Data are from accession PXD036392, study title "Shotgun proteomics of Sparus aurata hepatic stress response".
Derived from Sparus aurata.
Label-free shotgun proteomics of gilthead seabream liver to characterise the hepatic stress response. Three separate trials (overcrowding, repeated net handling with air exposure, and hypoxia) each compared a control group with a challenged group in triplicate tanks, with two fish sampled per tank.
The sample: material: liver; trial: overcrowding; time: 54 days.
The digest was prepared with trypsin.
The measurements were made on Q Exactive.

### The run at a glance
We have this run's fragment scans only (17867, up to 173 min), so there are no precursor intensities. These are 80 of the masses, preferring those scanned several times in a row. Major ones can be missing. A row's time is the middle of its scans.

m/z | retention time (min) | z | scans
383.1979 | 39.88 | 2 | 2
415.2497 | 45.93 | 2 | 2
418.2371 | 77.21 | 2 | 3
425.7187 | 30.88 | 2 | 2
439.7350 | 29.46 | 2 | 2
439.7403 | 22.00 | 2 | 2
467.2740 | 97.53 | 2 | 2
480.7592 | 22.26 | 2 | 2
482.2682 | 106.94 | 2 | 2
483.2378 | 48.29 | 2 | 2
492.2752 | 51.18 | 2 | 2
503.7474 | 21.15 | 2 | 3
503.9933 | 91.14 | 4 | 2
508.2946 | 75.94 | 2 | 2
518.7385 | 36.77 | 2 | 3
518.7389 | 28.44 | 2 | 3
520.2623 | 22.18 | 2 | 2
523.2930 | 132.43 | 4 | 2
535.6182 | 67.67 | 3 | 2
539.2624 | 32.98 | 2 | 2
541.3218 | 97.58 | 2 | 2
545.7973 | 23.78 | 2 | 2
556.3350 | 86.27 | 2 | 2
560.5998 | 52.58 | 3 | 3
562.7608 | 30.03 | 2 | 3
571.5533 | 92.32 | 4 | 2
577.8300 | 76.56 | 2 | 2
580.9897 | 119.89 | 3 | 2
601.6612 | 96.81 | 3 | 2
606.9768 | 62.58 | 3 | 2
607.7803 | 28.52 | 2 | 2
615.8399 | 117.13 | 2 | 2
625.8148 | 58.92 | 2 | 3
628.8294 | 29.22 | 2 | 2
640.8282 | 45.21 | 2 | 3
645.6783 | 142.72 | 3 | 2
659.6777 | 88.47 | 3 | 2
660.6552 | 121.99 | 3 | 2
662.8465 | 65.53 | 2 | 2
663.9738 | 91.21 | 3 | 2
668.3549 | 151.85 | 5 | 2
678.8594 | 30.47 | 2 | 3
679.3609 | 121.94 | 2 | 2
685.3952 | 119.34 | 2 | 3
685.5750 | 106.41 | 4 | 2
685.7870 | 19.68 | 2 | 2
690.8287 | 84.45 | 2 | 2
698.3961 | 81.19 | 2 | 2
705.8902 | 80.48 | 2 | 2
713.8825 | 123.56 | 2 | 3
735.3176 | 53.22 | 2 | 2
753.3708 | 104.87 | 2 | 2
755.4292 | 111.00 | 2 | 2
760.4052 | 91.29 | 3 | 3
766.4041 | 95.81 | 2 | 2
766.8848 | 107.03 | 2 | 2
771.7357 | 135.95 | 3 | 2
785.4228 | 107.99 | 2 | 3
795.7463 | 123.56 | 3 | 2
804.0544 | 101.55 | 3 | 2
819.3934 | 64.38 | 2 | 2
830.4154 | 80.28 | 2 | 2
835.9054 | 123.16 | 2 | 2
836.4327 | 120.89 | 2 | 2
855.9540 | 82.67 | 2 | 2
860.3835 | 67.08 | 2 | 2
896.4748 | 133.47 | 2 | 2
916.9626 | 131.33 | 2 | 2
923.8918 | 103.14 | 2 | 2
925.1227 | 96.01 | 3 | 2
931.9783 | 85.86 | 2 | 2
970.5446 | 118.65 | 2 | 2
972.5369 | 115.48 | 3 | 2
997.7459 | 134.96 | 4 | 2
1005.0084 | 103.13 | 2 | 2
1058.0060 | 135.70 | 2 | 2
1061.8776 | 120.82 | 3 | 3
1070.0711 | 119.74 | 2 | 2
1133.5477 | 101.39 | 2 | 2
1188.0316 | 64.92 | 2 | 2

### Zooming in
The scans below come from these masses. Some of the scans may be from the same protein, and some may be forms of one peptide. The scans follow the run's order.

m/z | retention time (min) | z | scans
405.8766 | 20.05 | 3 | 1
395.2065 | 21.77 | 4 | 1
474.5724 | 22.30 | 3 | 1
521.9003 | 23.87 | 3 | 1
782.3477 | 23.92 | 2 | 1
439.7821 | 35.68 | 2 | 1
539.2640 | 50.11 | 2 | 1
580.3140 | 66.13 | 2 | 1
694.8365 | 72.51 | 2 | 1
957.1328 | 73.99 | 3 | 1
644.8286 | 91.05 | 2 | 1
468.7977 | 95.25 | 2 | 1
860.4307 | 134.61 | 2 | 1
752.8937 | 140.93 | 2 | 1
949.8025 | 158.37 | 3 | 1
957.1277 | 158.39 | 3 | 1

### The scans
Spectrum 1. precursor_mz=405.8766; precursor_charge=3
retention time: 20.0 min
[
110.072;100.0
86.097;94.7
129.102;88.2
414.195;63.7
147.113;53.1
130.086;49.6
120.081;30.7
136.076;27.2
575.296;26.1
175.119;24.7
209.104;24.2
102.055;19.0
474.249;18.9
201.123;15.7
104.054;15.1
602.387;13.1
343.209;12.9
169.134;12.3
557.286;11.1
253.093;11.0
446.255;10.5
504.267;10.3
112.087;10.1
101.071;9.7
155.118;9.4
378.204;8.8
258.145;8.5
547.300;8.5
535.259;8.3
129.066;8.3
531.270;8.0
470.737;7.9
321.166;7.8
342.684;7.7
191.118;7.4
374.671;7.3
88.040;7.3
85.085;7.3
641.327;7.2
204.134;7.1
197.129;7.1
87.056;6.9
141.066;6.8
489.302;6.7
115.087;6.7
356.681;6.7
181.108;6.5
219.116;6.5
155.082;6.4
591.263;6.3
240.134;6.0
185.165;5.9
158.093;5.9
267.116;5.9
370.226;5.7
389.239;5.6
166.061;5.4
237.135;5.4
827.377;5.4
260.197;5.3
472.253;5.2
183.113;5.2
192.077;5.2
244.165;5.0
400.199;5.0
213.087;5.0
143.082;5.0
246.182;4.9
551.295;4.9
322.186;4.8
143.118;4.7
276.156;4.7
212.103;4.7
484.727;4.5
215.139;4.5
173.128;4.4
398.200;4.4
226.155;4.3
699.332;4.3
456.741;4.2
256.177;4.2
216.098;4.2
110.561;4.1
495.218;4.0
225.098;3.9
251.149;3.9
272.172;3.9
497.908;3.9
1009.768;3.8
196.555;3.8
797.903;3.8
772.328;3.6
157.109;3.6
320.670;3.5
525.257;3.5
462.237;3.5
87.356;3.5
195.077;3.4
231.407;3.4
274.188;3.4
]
Plausible peptides: {"RVSMTHDLEK": 0.99}
Protein: Lysine--tRNA ligase (KARS1, A0A671XL88)
Assignments:
110.072,imm. H
86.097,imm. L/I
129.102,y1-H2O
414.195,b7^2
147.113,y1
130.086,y1-NH3
120.081,b2-NH3^2
575.296,b5
102.055,imm. E
474.249,b4
104.054,imm. M
343.209,b3
557.286,b5-H2O
253.093,int. HD
446.255,a4
504.267,y4
112.087,imm. R-NH3
258.145,y2-H2O
547.300,a5
535.259,b9^2
470.737,b8^2
321.166,y5^2
88.040,imm. D
641.327,y5
356.681,b6^2
389.239,y3
827.377,b7
400.199,precursor-NH3^3
276.156,y2
256.177,b2
495.218,int. HDLE
225.098,int. HD-CO

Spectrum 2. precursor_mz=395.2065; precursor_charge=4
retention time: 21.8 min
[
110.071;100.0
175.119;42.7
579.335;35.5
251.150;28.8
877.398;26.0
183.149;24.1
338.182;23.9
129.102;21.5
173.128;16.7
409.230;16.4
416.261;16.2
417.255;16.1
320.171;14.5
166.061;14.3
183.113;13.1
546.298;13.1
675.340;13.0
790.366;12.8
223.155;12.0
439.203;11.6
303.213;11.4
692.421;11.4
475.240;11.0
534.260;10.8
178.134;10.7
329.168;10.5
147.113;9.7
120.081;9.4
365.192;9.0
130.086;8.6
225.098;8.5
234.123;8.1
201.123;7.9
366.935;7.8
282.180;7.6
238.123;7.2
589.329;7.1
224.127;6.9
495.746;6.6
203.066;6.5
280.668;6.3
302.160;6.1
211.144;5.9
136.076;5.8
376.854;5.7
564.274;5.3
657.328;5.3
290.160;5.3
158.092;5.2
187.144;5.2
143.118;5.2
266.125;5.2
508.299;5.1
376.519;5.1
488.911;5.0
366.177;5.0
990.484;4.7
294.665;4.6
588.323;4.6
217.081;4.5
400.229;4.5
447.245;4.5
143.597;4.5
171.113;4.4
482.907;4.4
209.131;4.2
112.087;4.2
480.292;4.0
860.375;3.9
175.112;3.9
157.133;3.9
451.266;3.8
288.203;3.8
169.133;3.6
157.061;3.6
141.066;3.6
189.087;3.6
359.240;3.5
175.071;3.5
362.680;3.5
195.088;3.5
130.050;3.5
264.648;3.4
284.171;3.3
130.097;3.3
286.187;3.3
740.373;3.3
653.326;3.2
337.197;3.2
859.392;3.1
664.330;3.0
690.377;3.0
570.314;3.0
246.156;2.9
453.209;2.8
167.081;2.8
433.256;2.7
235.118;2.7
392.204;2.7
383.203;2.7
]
Plausible peptides: {"LHSIHLSDEENKR": 0.99}
Protein: 6-pyruvoyl tetrahydrobiopterin synthase (PTS, A0A671V752)
Assignments:
110.071,imm. H
175.119,y1
251.150,b2
877.398,y7
338.182,b3
173.128,int. SI-CO
417.255,y3
320.171,b3-H2O
183.113,int. SI-H2O
546.298,y4
675.340,y5
790.366,y6
223.155,a2
439.203,y7^2
303.213,y2
475.240,int. HSIH
329.168,y5-H2O^2
225.098,int. HS
201.123,int. SI
366.935,y12^4
495.746,y8^2
203.066,int. SD
376.854,y9^3 M+1
564.274,y9^2
657.328,y5-H2O
158.092,y1-NH3
376.519,y9^3
488.911,y12^3
990.484,y8
294.665,b5^2
588.323,b5
400.229,y3-NH3
143.597,y2-NH3^2
209.131,y3^2
112.087,imm. R-NH3
860.375,y7-NH3
451.266,b4
175.071,int. SD-CO
264.648,y4-H2O^2
286.187,y2-NH3
859.392,y7-H2O
664.330,y11^2
570.314,b5-H2O
453.209,int. HLSD
433.256,b4-H2O

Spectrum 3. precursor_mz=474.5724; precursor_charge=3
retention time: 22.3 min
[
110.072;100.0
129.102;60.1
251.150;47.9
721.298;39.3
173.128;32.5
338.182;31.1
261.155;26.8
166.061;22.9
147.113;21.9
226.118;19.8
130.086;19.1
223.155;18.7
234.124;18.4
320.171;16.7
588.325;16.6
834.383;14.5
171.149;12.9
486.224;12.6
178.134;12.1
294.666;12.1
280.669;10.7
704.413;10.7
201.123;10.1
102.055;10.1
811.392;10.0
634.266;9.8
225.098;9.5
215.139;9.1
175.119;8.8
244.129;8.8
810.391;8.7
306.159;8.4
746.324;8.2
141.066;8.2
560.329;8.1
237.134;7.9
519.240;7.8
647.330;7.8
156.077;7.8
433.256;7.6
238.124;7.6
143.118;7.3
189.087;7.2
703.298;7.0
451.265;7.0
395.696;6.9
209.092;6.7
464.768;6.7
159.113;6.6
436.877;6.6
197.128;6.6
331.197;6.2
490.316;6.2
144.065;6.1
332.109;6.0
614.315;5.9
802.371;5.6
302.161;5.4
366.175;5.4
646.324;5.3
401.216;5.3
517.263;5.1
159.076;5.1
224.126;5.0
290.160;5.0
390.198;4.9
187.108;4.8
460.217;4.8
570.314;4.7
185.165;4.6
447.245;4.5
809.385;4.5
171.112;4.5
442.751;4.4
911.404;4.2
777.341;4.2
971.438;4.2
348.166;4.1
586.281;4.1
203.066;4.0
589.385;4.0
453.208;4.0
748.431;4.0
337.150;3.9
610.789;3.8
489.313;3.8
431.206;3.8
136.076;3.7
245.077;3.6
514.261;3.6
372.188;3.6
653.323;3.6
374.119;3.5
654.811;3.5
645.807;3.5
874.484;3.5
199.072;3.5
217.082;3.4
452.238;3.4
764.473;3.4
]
Compared with scan 2, this peptide measures about 156.10 Da lighter. Recurring here: scan 2's b2, b3, b4, b5 and b5^2. Shifted by that mass: scan 2's y2 to 147.113 (y1 here), y3 to 261.155 (y2 here), y4 to 390.198 (y3 here), y5 to 519.240 (y4 here), y6 to 634.266 (y5 here).
Plausible peptides: {"LHSIHLSDEENK": 0.99}
Protein: 6-pyruvoyl tetrahydrobiopterin synthase (PTS, A0A671V752)
Assignments:
110.072,imm. H
129.102,y1-H2O
251.150,b2
721.298,y6
173.128,int. SI-CO
338.182,b3
261.155,y2
147.113,y1
130.086,y1-NH3
223.155,a2
320.171,b3-H2O
588.325,b5
834.383,y7
486.224,y8^2
294.666,b5^2
201.123,int. SI
102.055,imm. E
634.266,y5
225.098,int. HS
244.129,y2-NH3
560.329,a5
519.240,y4
433.256,b4-H2O
451.265,b4
436.877,y11^3
332.109,int. SDE
390.198,y3
570.314,b5-H2O
971.438,y8
586.281,y10^2
203.066,int. SD
453.208,int. HLSD
245.077,int. DE
372.188,y3-H2O
374.119,int. DEE
654.811,y11^2
645.807,y11-H2O^2
217.082,int. DE-CO
452.238,b8^2

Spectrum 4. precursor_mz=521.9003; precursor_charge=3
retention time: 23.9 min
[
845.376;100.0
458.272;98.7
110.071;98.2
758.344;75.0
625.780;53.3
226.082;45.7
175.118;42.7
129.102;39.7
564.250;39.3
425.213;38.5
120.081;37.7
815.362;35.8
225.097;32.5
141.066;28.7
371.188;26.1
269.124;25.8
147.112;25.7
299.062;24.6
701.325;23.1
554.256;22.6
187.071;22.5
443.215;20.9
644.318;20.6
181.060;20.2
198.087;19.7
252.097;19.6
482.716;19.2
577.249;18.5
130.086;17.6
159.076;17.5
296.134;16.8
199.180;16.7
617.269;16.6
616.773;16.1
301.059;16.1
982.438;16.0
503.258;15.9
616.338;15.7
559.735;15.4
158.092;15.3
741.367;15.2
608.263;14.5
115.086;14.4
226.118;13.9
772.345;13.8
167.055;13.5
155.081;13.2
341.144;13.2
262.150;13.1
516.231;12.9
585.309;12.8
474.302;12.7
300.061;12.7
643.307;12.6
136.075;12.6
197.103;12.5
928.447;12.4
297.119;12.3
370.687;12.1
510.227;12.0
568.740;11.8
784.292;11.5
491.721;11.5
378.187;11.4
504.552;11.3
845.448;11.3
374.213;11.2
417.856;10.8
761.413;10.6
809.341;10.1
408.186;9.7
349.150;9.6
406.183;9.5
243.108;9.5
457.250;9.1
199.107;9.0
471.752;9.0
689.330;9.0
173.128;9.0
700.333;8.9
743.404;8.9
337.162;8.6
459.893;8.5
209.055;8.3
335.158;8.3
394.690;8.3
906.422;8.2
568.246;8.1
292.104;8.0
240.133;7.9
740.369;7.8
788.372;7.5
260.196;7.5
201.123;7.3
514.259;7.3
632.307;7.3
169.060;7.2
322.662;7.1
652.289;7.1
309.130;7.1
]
Plausible peptides: {"QNAPGNHSGFEYSR": 0.99}
Protein: Cystathionine gamma-lyase (CTH, A0A671Z3I2)
Assignments:
845.376,y7
110.071,imm. H
758.344,y6
625.780,y11^2
226.082,b2-NH3
175.118,y1
564.250,b6-H2O
425.213,y3
120.081,imm. F
225.097,b2-H2O
269.124,int. PGN
701.325,y5
554.256,y4
482.716,y8-H2O^2
577.249,y10^2
296.134,b3-H2O
617.269,y11-NH3^2
616.773,y11-H2O^2
982.438,y8
158.092,y1-NH3
226.118,int. APG
155.081,int. PG
262.150,y2
516.231,precursor-NH3^3
136.075,imm. Y
297.119,b3-NH3
568.740,y10-NH3^2
491.721,y8^2
408.186,y3-NH3
406.183,int. PGNH
243.108,b2
568.246,y10-H2O^2
652.289,y12-H2O^2
309.130,int. GNH

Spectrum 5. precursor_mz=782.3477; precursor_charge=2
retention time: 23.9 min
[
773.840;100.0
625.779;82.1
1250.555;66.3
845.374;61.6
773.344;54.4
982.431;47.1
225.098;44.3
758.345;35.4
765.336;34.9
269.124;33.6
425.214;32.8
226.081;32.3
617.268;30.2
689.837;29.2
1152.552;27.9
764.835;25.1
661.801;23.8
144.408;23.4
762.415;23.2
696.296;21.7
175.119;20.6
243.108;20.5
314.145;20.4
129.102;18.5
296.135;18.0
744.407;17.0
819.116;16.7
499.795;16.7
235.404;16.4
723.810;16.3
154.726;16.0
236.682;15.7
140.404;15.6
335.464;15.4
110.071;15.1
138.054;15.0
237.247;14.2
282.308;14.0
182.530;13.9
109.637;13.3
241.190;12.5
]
The same neutral mass as scan 4, at another charge and at about the same time. Recurring here: scan 4's b2, y1, y3, y6, y7, y8 and y11^2.
Plausible peptides: {"QNAPGNHSGFEYSR": 0.99}
Protein: Cystathionine gamma-lyase (CTH, A0A671Z3I2)
Assignments:
773.840,precursor-NH3^2
625.779,y11^2
1250.555,y11
845.374,y7
773.344,precursor-H2O^2
982.431,y8
225.098,b2-H2O
758.345,y6
269.124,int. PGN
425.214,y3
226.081,b2-NH3
617.268,y11-NH3^2
175.119,y1
243.108,b2
314.145,b3
296.135,b3-H2O
110.071,imm. H

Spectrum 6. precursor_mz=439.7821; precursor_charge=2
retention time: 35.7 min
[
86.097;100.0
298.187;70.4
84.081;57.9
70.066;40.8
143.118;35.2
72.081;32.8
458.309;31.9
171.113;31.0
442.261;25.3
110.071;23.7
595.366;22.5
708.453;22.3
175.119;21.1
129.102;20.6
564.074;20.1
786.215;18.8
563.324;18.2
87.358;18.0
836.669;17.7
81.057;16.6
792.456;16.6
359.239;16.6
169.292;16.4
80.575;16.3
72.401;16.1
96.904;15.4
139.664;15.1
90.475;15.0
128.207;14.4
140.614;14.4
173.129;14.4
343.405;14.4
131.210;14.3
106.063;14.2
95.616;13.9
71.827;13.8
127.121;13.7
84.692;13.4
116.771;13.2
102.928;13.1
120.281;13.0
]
Plausible peptides: {"AVLHVALR": 0.80}
Protein: Glucose-6-phosphate isomerase (GPI, A0A671TGH4), if the peptide is right
Assignments:
86.097,imm. L/I
298.187,y5^2
143.118,a2
72.081,imm. V
458.309,y4
171.113,b2
110.071,imm. H
595.366,y5
708.453,y6
175.119,y1
359.239,y3

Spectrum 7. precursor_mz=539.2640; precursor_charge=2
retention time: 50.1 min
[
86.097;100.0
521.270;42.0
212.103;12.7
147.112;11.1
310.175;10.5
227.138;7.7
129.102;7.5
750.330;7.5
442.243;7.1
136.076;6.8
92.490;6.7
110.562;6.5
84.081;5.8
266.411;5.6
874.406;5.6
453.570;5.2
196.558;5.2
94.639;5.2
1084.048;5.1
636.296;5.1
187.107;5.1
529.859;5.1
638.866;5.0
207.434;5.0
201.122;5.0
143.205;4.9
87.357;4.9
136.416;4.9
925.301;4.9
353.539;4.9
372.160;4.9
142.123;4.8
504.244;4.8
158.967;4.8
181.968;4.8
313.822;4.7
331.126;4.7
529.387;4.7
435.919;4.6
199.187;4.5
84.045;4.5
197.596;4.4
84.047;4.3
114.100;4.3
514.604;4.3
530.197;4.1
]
Plausible peptides: {"[Acetyl]-ALTNDPNYK": 0.99}
Protein: Glucose-6-phosphate isomerase (GPI, A0A671TGH4)
Assignments:
86.097,imm. L/I
521.270,y4
212.103,int. PN
147.112,y1
310.175,y2
227.138,b2
129.102,y1-H2O
136.076,imm. Y
84.081,imm. K-NH3
636.296,y5
504.244,y4-NH3
331.126,int. TND

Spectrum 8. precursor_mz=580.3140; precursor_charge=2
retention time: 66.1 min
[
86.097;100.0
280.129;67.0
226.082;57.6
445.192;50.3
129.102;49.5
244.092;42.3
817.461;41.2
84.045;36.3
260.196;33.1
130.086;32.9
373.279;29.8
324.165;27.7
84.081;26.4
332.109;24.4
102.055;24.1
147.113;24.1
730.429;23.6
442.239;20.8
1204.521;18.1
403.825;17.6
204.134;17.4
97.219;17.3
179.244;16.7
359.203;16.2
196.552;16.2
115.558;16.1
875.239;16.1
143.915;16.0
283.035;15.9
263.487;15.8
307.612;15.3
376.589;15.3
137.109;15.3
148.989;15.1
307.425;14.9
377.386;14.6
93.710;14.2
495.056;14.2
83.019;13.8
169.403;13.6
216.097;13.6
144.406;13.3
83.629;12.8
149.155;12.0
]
Plausible peptides: {"ENVSDEIIIK": 0.99}
Protein: Leucine--tRNA ligase, cytoplasmic (LARS1, A0A671UWT6)
Assignments:
86.097,imm. L/I
226.082,b2-H2O
445.192,int. SDEI
129.102,y1-H2O
244.092,b2
817.461,y7
84.045,imm. E-H2O
260.196,y2
130.086,y1-NH3
373.279,y3
84.081,imm. K-NH3
332.109,int. SDE
102.055,a1
147.113,y1
730.429,y6
216.097,a2

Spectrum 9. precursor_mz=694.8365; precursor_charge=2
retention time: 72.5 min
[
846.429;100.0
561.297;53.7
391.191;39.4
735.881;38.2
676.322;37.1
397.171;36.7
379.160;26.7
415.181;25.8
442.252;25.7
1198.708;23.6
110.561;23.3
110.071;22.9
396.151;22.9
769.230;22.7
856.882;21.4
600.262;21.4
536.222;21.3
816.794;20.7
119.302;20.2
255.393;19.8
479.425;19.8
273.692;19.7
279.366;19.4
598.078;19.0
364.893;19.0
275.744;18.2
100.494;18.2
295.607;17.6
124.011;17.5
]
Plausible peptides: {"DDIAAGDQVEVTR": 0.60}
Protein: Spermatogenesis-associated protein 2 PUB-like domain-containing protein (LOC115596610, A0A671VA94), if the peptide is right
Assignments:
846.429,y7
397.171,b4-H2O
415.181,b4

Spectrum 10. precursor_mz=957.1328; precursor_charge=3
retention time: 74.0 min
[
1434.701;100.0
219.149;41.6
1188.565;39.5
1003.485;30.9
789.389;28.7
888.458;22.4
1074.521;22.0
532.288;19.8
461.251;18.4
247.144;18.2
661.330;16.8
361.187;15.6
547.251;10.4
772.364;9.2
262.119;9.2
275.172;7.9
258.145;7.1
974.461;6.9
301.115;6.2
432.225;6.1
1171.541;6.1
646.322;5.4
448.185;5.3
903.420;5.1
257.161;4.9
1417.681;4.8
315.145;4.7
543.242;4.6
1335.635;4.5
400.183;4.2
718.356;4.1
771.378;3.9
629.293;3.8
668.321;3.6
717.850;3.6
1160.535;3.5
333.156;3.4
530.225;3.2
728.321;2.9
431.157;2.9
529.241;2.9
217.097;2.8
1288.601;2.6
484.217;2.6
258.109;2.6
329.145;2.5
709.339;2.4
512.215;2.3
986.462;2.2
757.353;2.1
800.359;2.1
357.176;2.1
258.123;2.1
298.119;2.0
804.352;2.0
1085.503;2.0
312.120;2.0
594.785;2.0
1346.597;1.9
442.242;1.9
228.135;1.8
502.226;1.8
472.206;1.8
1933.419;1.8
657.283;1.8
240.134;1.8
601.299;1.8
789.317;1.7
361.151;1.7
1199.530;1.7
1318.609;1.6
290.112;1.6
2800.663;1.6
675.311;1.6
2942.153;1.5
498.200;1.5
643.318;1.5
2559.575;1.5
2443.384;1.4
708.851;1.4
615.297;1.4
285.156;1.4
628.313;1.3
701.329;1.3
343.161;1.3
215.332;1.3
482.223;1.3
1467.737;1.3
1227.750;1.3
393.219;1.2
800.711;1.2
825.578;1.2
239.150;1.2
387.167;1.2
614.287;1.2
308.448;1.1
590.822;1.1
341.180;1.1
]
Plausible peptides: {"VALLMAYC[Carbamidomethyl]GKGYYGMQRNPSASQFR isolated at M+1": 0.30, "AVFMGQLTEGSDVVDYLMEQANVVPR isolated at M+1": 0.10}
Assignments under the best match:
661.330,y11^2
771.378,y13^2

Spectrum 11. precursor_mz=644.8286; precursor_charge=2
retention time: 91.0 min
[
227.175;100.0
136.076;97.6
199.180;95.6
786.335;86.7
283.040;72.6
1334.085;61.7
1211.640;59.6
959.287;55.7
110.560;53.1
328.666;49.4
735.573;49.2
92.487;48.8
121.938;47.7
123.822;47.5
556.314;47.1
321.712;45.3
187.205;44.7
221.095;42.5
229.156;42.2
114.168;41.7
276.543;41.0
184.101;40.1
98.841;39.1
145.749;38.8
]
Plausible peptides: {"ILYISYEEMK": 0.60}
Protein: Sulfotransferase (LOC115570925, A0A671VI54), if the peptide is right
Assignments:
227.175,b2
136.076,imm. Y
199.180,a2
786.335,y6

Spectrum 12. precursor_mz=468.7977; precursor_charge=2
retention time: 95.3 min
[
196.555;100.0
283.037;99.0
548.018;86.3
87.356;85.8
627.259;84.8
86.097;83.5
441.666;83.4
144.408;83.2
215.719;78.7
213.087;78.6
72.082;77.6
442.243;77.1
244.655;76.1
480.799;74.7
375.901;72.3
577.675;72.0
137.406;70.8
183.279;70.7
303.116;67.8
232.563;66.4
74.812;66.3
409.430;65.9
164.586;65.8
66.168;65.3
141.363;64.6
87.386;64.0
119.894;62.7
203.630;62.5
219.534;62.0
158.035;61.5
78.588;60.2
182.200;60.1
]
Plausible peptides: {"DPIIIPLR": 0.60}
Protein: Insulin-like growth factor 2 mRNA binding protein 3 (IGF2BP3, A0A671XXG4), if the peptide is right
Assignments:
86.097,imm. L/I
213.087,b2

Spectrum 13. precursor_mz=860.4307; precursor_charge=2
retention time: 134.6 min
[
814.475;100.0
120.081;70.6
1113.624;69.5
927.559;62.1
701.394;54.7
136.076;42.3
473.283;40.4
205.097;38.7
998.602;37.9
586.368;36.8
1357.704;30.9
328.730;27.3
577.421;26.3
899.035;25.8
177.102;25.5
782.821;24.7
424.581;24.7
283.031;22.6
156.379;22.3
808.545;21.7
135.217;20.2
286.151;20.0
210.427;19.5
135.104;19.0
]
Plausible peptides: {"GFGTDEDAIIDIVAQR": 0.99}
Protein: Annexin (ANXA6, A0A671U8B3)
Assignments:
814.475,y7
120.081,imm. F
1113.624,y10
927.559,y8
701.394,y6
473.283,y4
205.097,b2
998.602,y9
586.368,y5
1357.704,y12
177.102,a2
286.151,y2-NH3

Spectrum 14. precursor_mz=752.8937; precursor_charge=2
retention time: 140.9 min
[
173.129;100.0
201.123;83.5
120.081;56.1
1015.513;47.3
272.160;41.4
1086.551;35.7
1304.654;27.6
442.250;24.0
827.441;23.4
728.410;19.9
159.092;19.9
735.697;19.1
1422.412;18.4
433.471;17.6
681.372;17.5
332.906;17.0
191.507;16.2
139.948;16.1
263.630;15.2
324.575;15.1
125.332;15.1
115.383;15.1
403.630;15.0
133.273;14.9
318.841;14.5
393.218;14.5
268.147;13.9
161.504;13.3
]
Plausible peptides: {"TVAFASTFSAFLSR": 0.90}
Protein: Transketolase (TKTL2, A0A671UQV0)
Assignments:
173.129,a2
201.123,b2
120.081,imm. F
1015.513,y9
272.160,b3
1086.551,y10
1304.654,y12
827.441,y7

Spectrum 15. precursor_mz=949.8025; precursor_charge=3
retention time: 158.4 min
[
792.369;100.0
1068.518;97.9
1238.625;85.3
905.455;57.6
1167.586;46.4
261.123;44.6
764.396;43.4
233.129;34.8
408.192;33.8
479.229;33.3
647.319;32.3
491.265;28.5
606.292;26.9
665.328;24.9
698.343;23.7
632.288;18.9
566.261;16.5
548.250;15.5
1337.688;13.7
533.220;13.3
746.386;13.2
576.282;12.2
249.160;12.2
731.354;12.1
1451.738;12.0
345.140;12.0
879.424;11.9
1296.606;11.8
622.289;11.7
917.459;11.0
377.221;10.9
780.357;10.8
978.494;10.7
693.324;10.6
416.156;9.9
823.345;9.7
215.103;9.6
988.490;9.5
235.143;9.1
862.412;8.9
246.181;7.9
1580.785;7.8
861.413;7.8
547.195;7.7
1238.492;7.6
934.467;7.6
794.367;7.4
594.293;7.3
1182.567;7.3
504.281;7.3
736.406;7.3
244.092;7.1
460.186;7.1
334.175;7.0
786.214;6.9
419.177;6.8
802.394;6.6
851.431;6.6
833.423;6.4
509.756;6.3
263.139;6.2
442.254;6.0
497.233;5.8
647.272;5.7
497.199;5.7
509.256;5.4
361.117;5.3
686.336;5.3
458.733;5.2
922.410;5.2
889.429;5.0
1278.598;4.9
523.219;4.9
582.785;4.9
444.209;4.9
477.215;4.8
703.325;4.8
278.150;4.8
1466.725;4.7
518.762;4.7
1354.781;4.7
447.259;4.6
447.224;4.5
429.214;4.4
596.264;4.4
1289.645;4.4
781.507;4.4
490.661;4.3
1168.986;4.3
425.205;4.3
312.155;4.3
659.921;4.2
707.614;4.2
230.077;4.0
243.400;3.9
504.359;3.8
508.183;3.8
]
Plausible peptides: {"DVPYFASVVSTTENVAVYIWDNMVK": 0.99}
Protein: 6-pyruvoyl tetrahydrobiopterin synthase (PTS, A0A671V752)
Assignments:
792.369,y6
1068.518,y8
1238.625,y10
905.455,y7
1167.586,y9
261.123,int. PY
233.129,int. PY-CO
408.192,int. PYF
479.229,int. PYFA
491.265,y4
606.292,y5
665.328,a6
566.261,int. PYFAS
1337.688,y11
1451.738,y12
345.140,int. TEN
879.424,b8
622.289,b5
377.221,y3
780.357,b7
978.494,b9
693.324,b6
416.156,int. WDN
215.103,b2
235.143,int. VY-CO
246.181,y2
1580.785,y13
861.413,b8-H2O
547.195,int. WDNM
594.293,a5
244.092,int. EN
460.186,int. DNMV
334.175,int. AVY
419.177,int. STTE
851.431,a8
263.139,int. VY
361.117,int. DNM
444.209,int. TENV
447.259,int. AVYI
312.155,b3
230.077,int. DN

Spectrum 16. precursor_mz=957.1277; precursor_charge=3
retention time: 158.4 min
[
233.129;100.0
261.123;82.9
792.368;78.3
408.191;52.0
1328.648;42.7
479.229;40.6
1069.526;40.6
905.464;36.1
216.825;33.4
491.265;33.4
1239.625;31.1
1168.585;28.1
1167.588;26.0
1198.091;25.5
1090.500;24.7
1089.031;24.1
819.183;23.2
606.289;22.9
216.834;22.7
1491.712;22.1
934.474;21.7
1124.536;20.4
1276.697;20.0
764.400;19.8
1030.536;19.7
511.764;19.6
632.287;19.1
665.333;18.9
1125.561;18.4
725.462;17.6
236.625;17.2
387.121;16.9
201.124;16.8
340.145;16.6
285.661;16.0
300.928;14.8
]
Plausible peptides: {"DVPYFASVVSTTENVAVYIWDNMVK with a sodium ion in place of a proton (+21.982 Da); the site is not settled": 0.40}
Protein: 6-pyruvoyl tetrahydrobiopterin synthase (PTS, A0A671V752), if the peptide is right
Assignments:
792.368,y6
408.191,int. PYF
479.229,int. PYFA
905.464,y7
491.265,y4
1168.585,y9 M+1
1167.588,y9
1198.091,y21^2
1089.031,y19^2
606.289,y5
1124.536,y20^2
665.333,int. PYFASV

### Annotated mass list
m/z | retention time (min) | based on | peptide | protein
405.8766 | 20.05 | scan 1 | RVSMTHDLEK | KARS1
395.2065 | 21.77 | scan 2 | LHSIHLSDEENKR | PTS
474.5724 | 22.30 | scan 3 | LHSIHLSDEENK | PTS
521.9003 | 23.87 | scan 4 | QNAPGNHSGFEYSR | CTH
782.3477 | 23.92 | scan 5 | QNAPGNHSGFEYSR | CTH
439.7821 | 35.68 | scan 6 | AVLHVALR (uncertain) | GPI, if the peptide is right
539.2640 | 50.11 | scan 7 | [Acetyl]-ALTNDPNYK | GPI
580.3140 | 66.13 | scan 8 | ENVSDEIIIK | LARS1
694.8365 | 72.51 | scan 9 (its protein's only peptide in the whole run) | DDIAAGDQVEVTR (uncertain) | Spermatogenesis-associated protein 2 PUB-like domain-containing protein (A0A671VA94), if the peptide is right (rests on one peptide)
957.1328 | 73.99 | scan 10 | VALLMAYC[Carbamidomethyl]GKGYYGMQRNPSASQFR isolated at M+1 (only a guess) | -
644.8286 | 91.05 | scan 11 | ILYISYEEMK (uncertain) | Sulfotransferase (A0A671VI54), if the peptide is right
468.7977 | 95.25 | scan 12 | DPIIIPLR (uncertain) | IGF2BP3, if the peptide is right
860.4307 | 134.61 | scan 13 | GFGTDEDAIIDIVAQR | ANXA6
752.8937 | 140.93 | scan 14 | TVAFASTFSAFLSR | TKTL2
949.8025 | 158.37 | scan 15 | DVPYFASVVSTTENVAVYIWDNMVK | PTS
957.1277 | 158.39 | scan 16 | DVPYFASVVSTTENVAVYIWDNMVK with a sodium ion in place of a proton (+21.982 Da); the site is not settled (only a guess) | PTS, if the peptide is right

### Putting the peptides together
- Scans 2, 3 and 15: 3 peptides of 6-pyruvoyl tetrahydrobiopterin synthase (PTS, A0A671V752). These scans cover residues 29-41 and 99-123 of its 148 residues. Scan 16 may belong here too.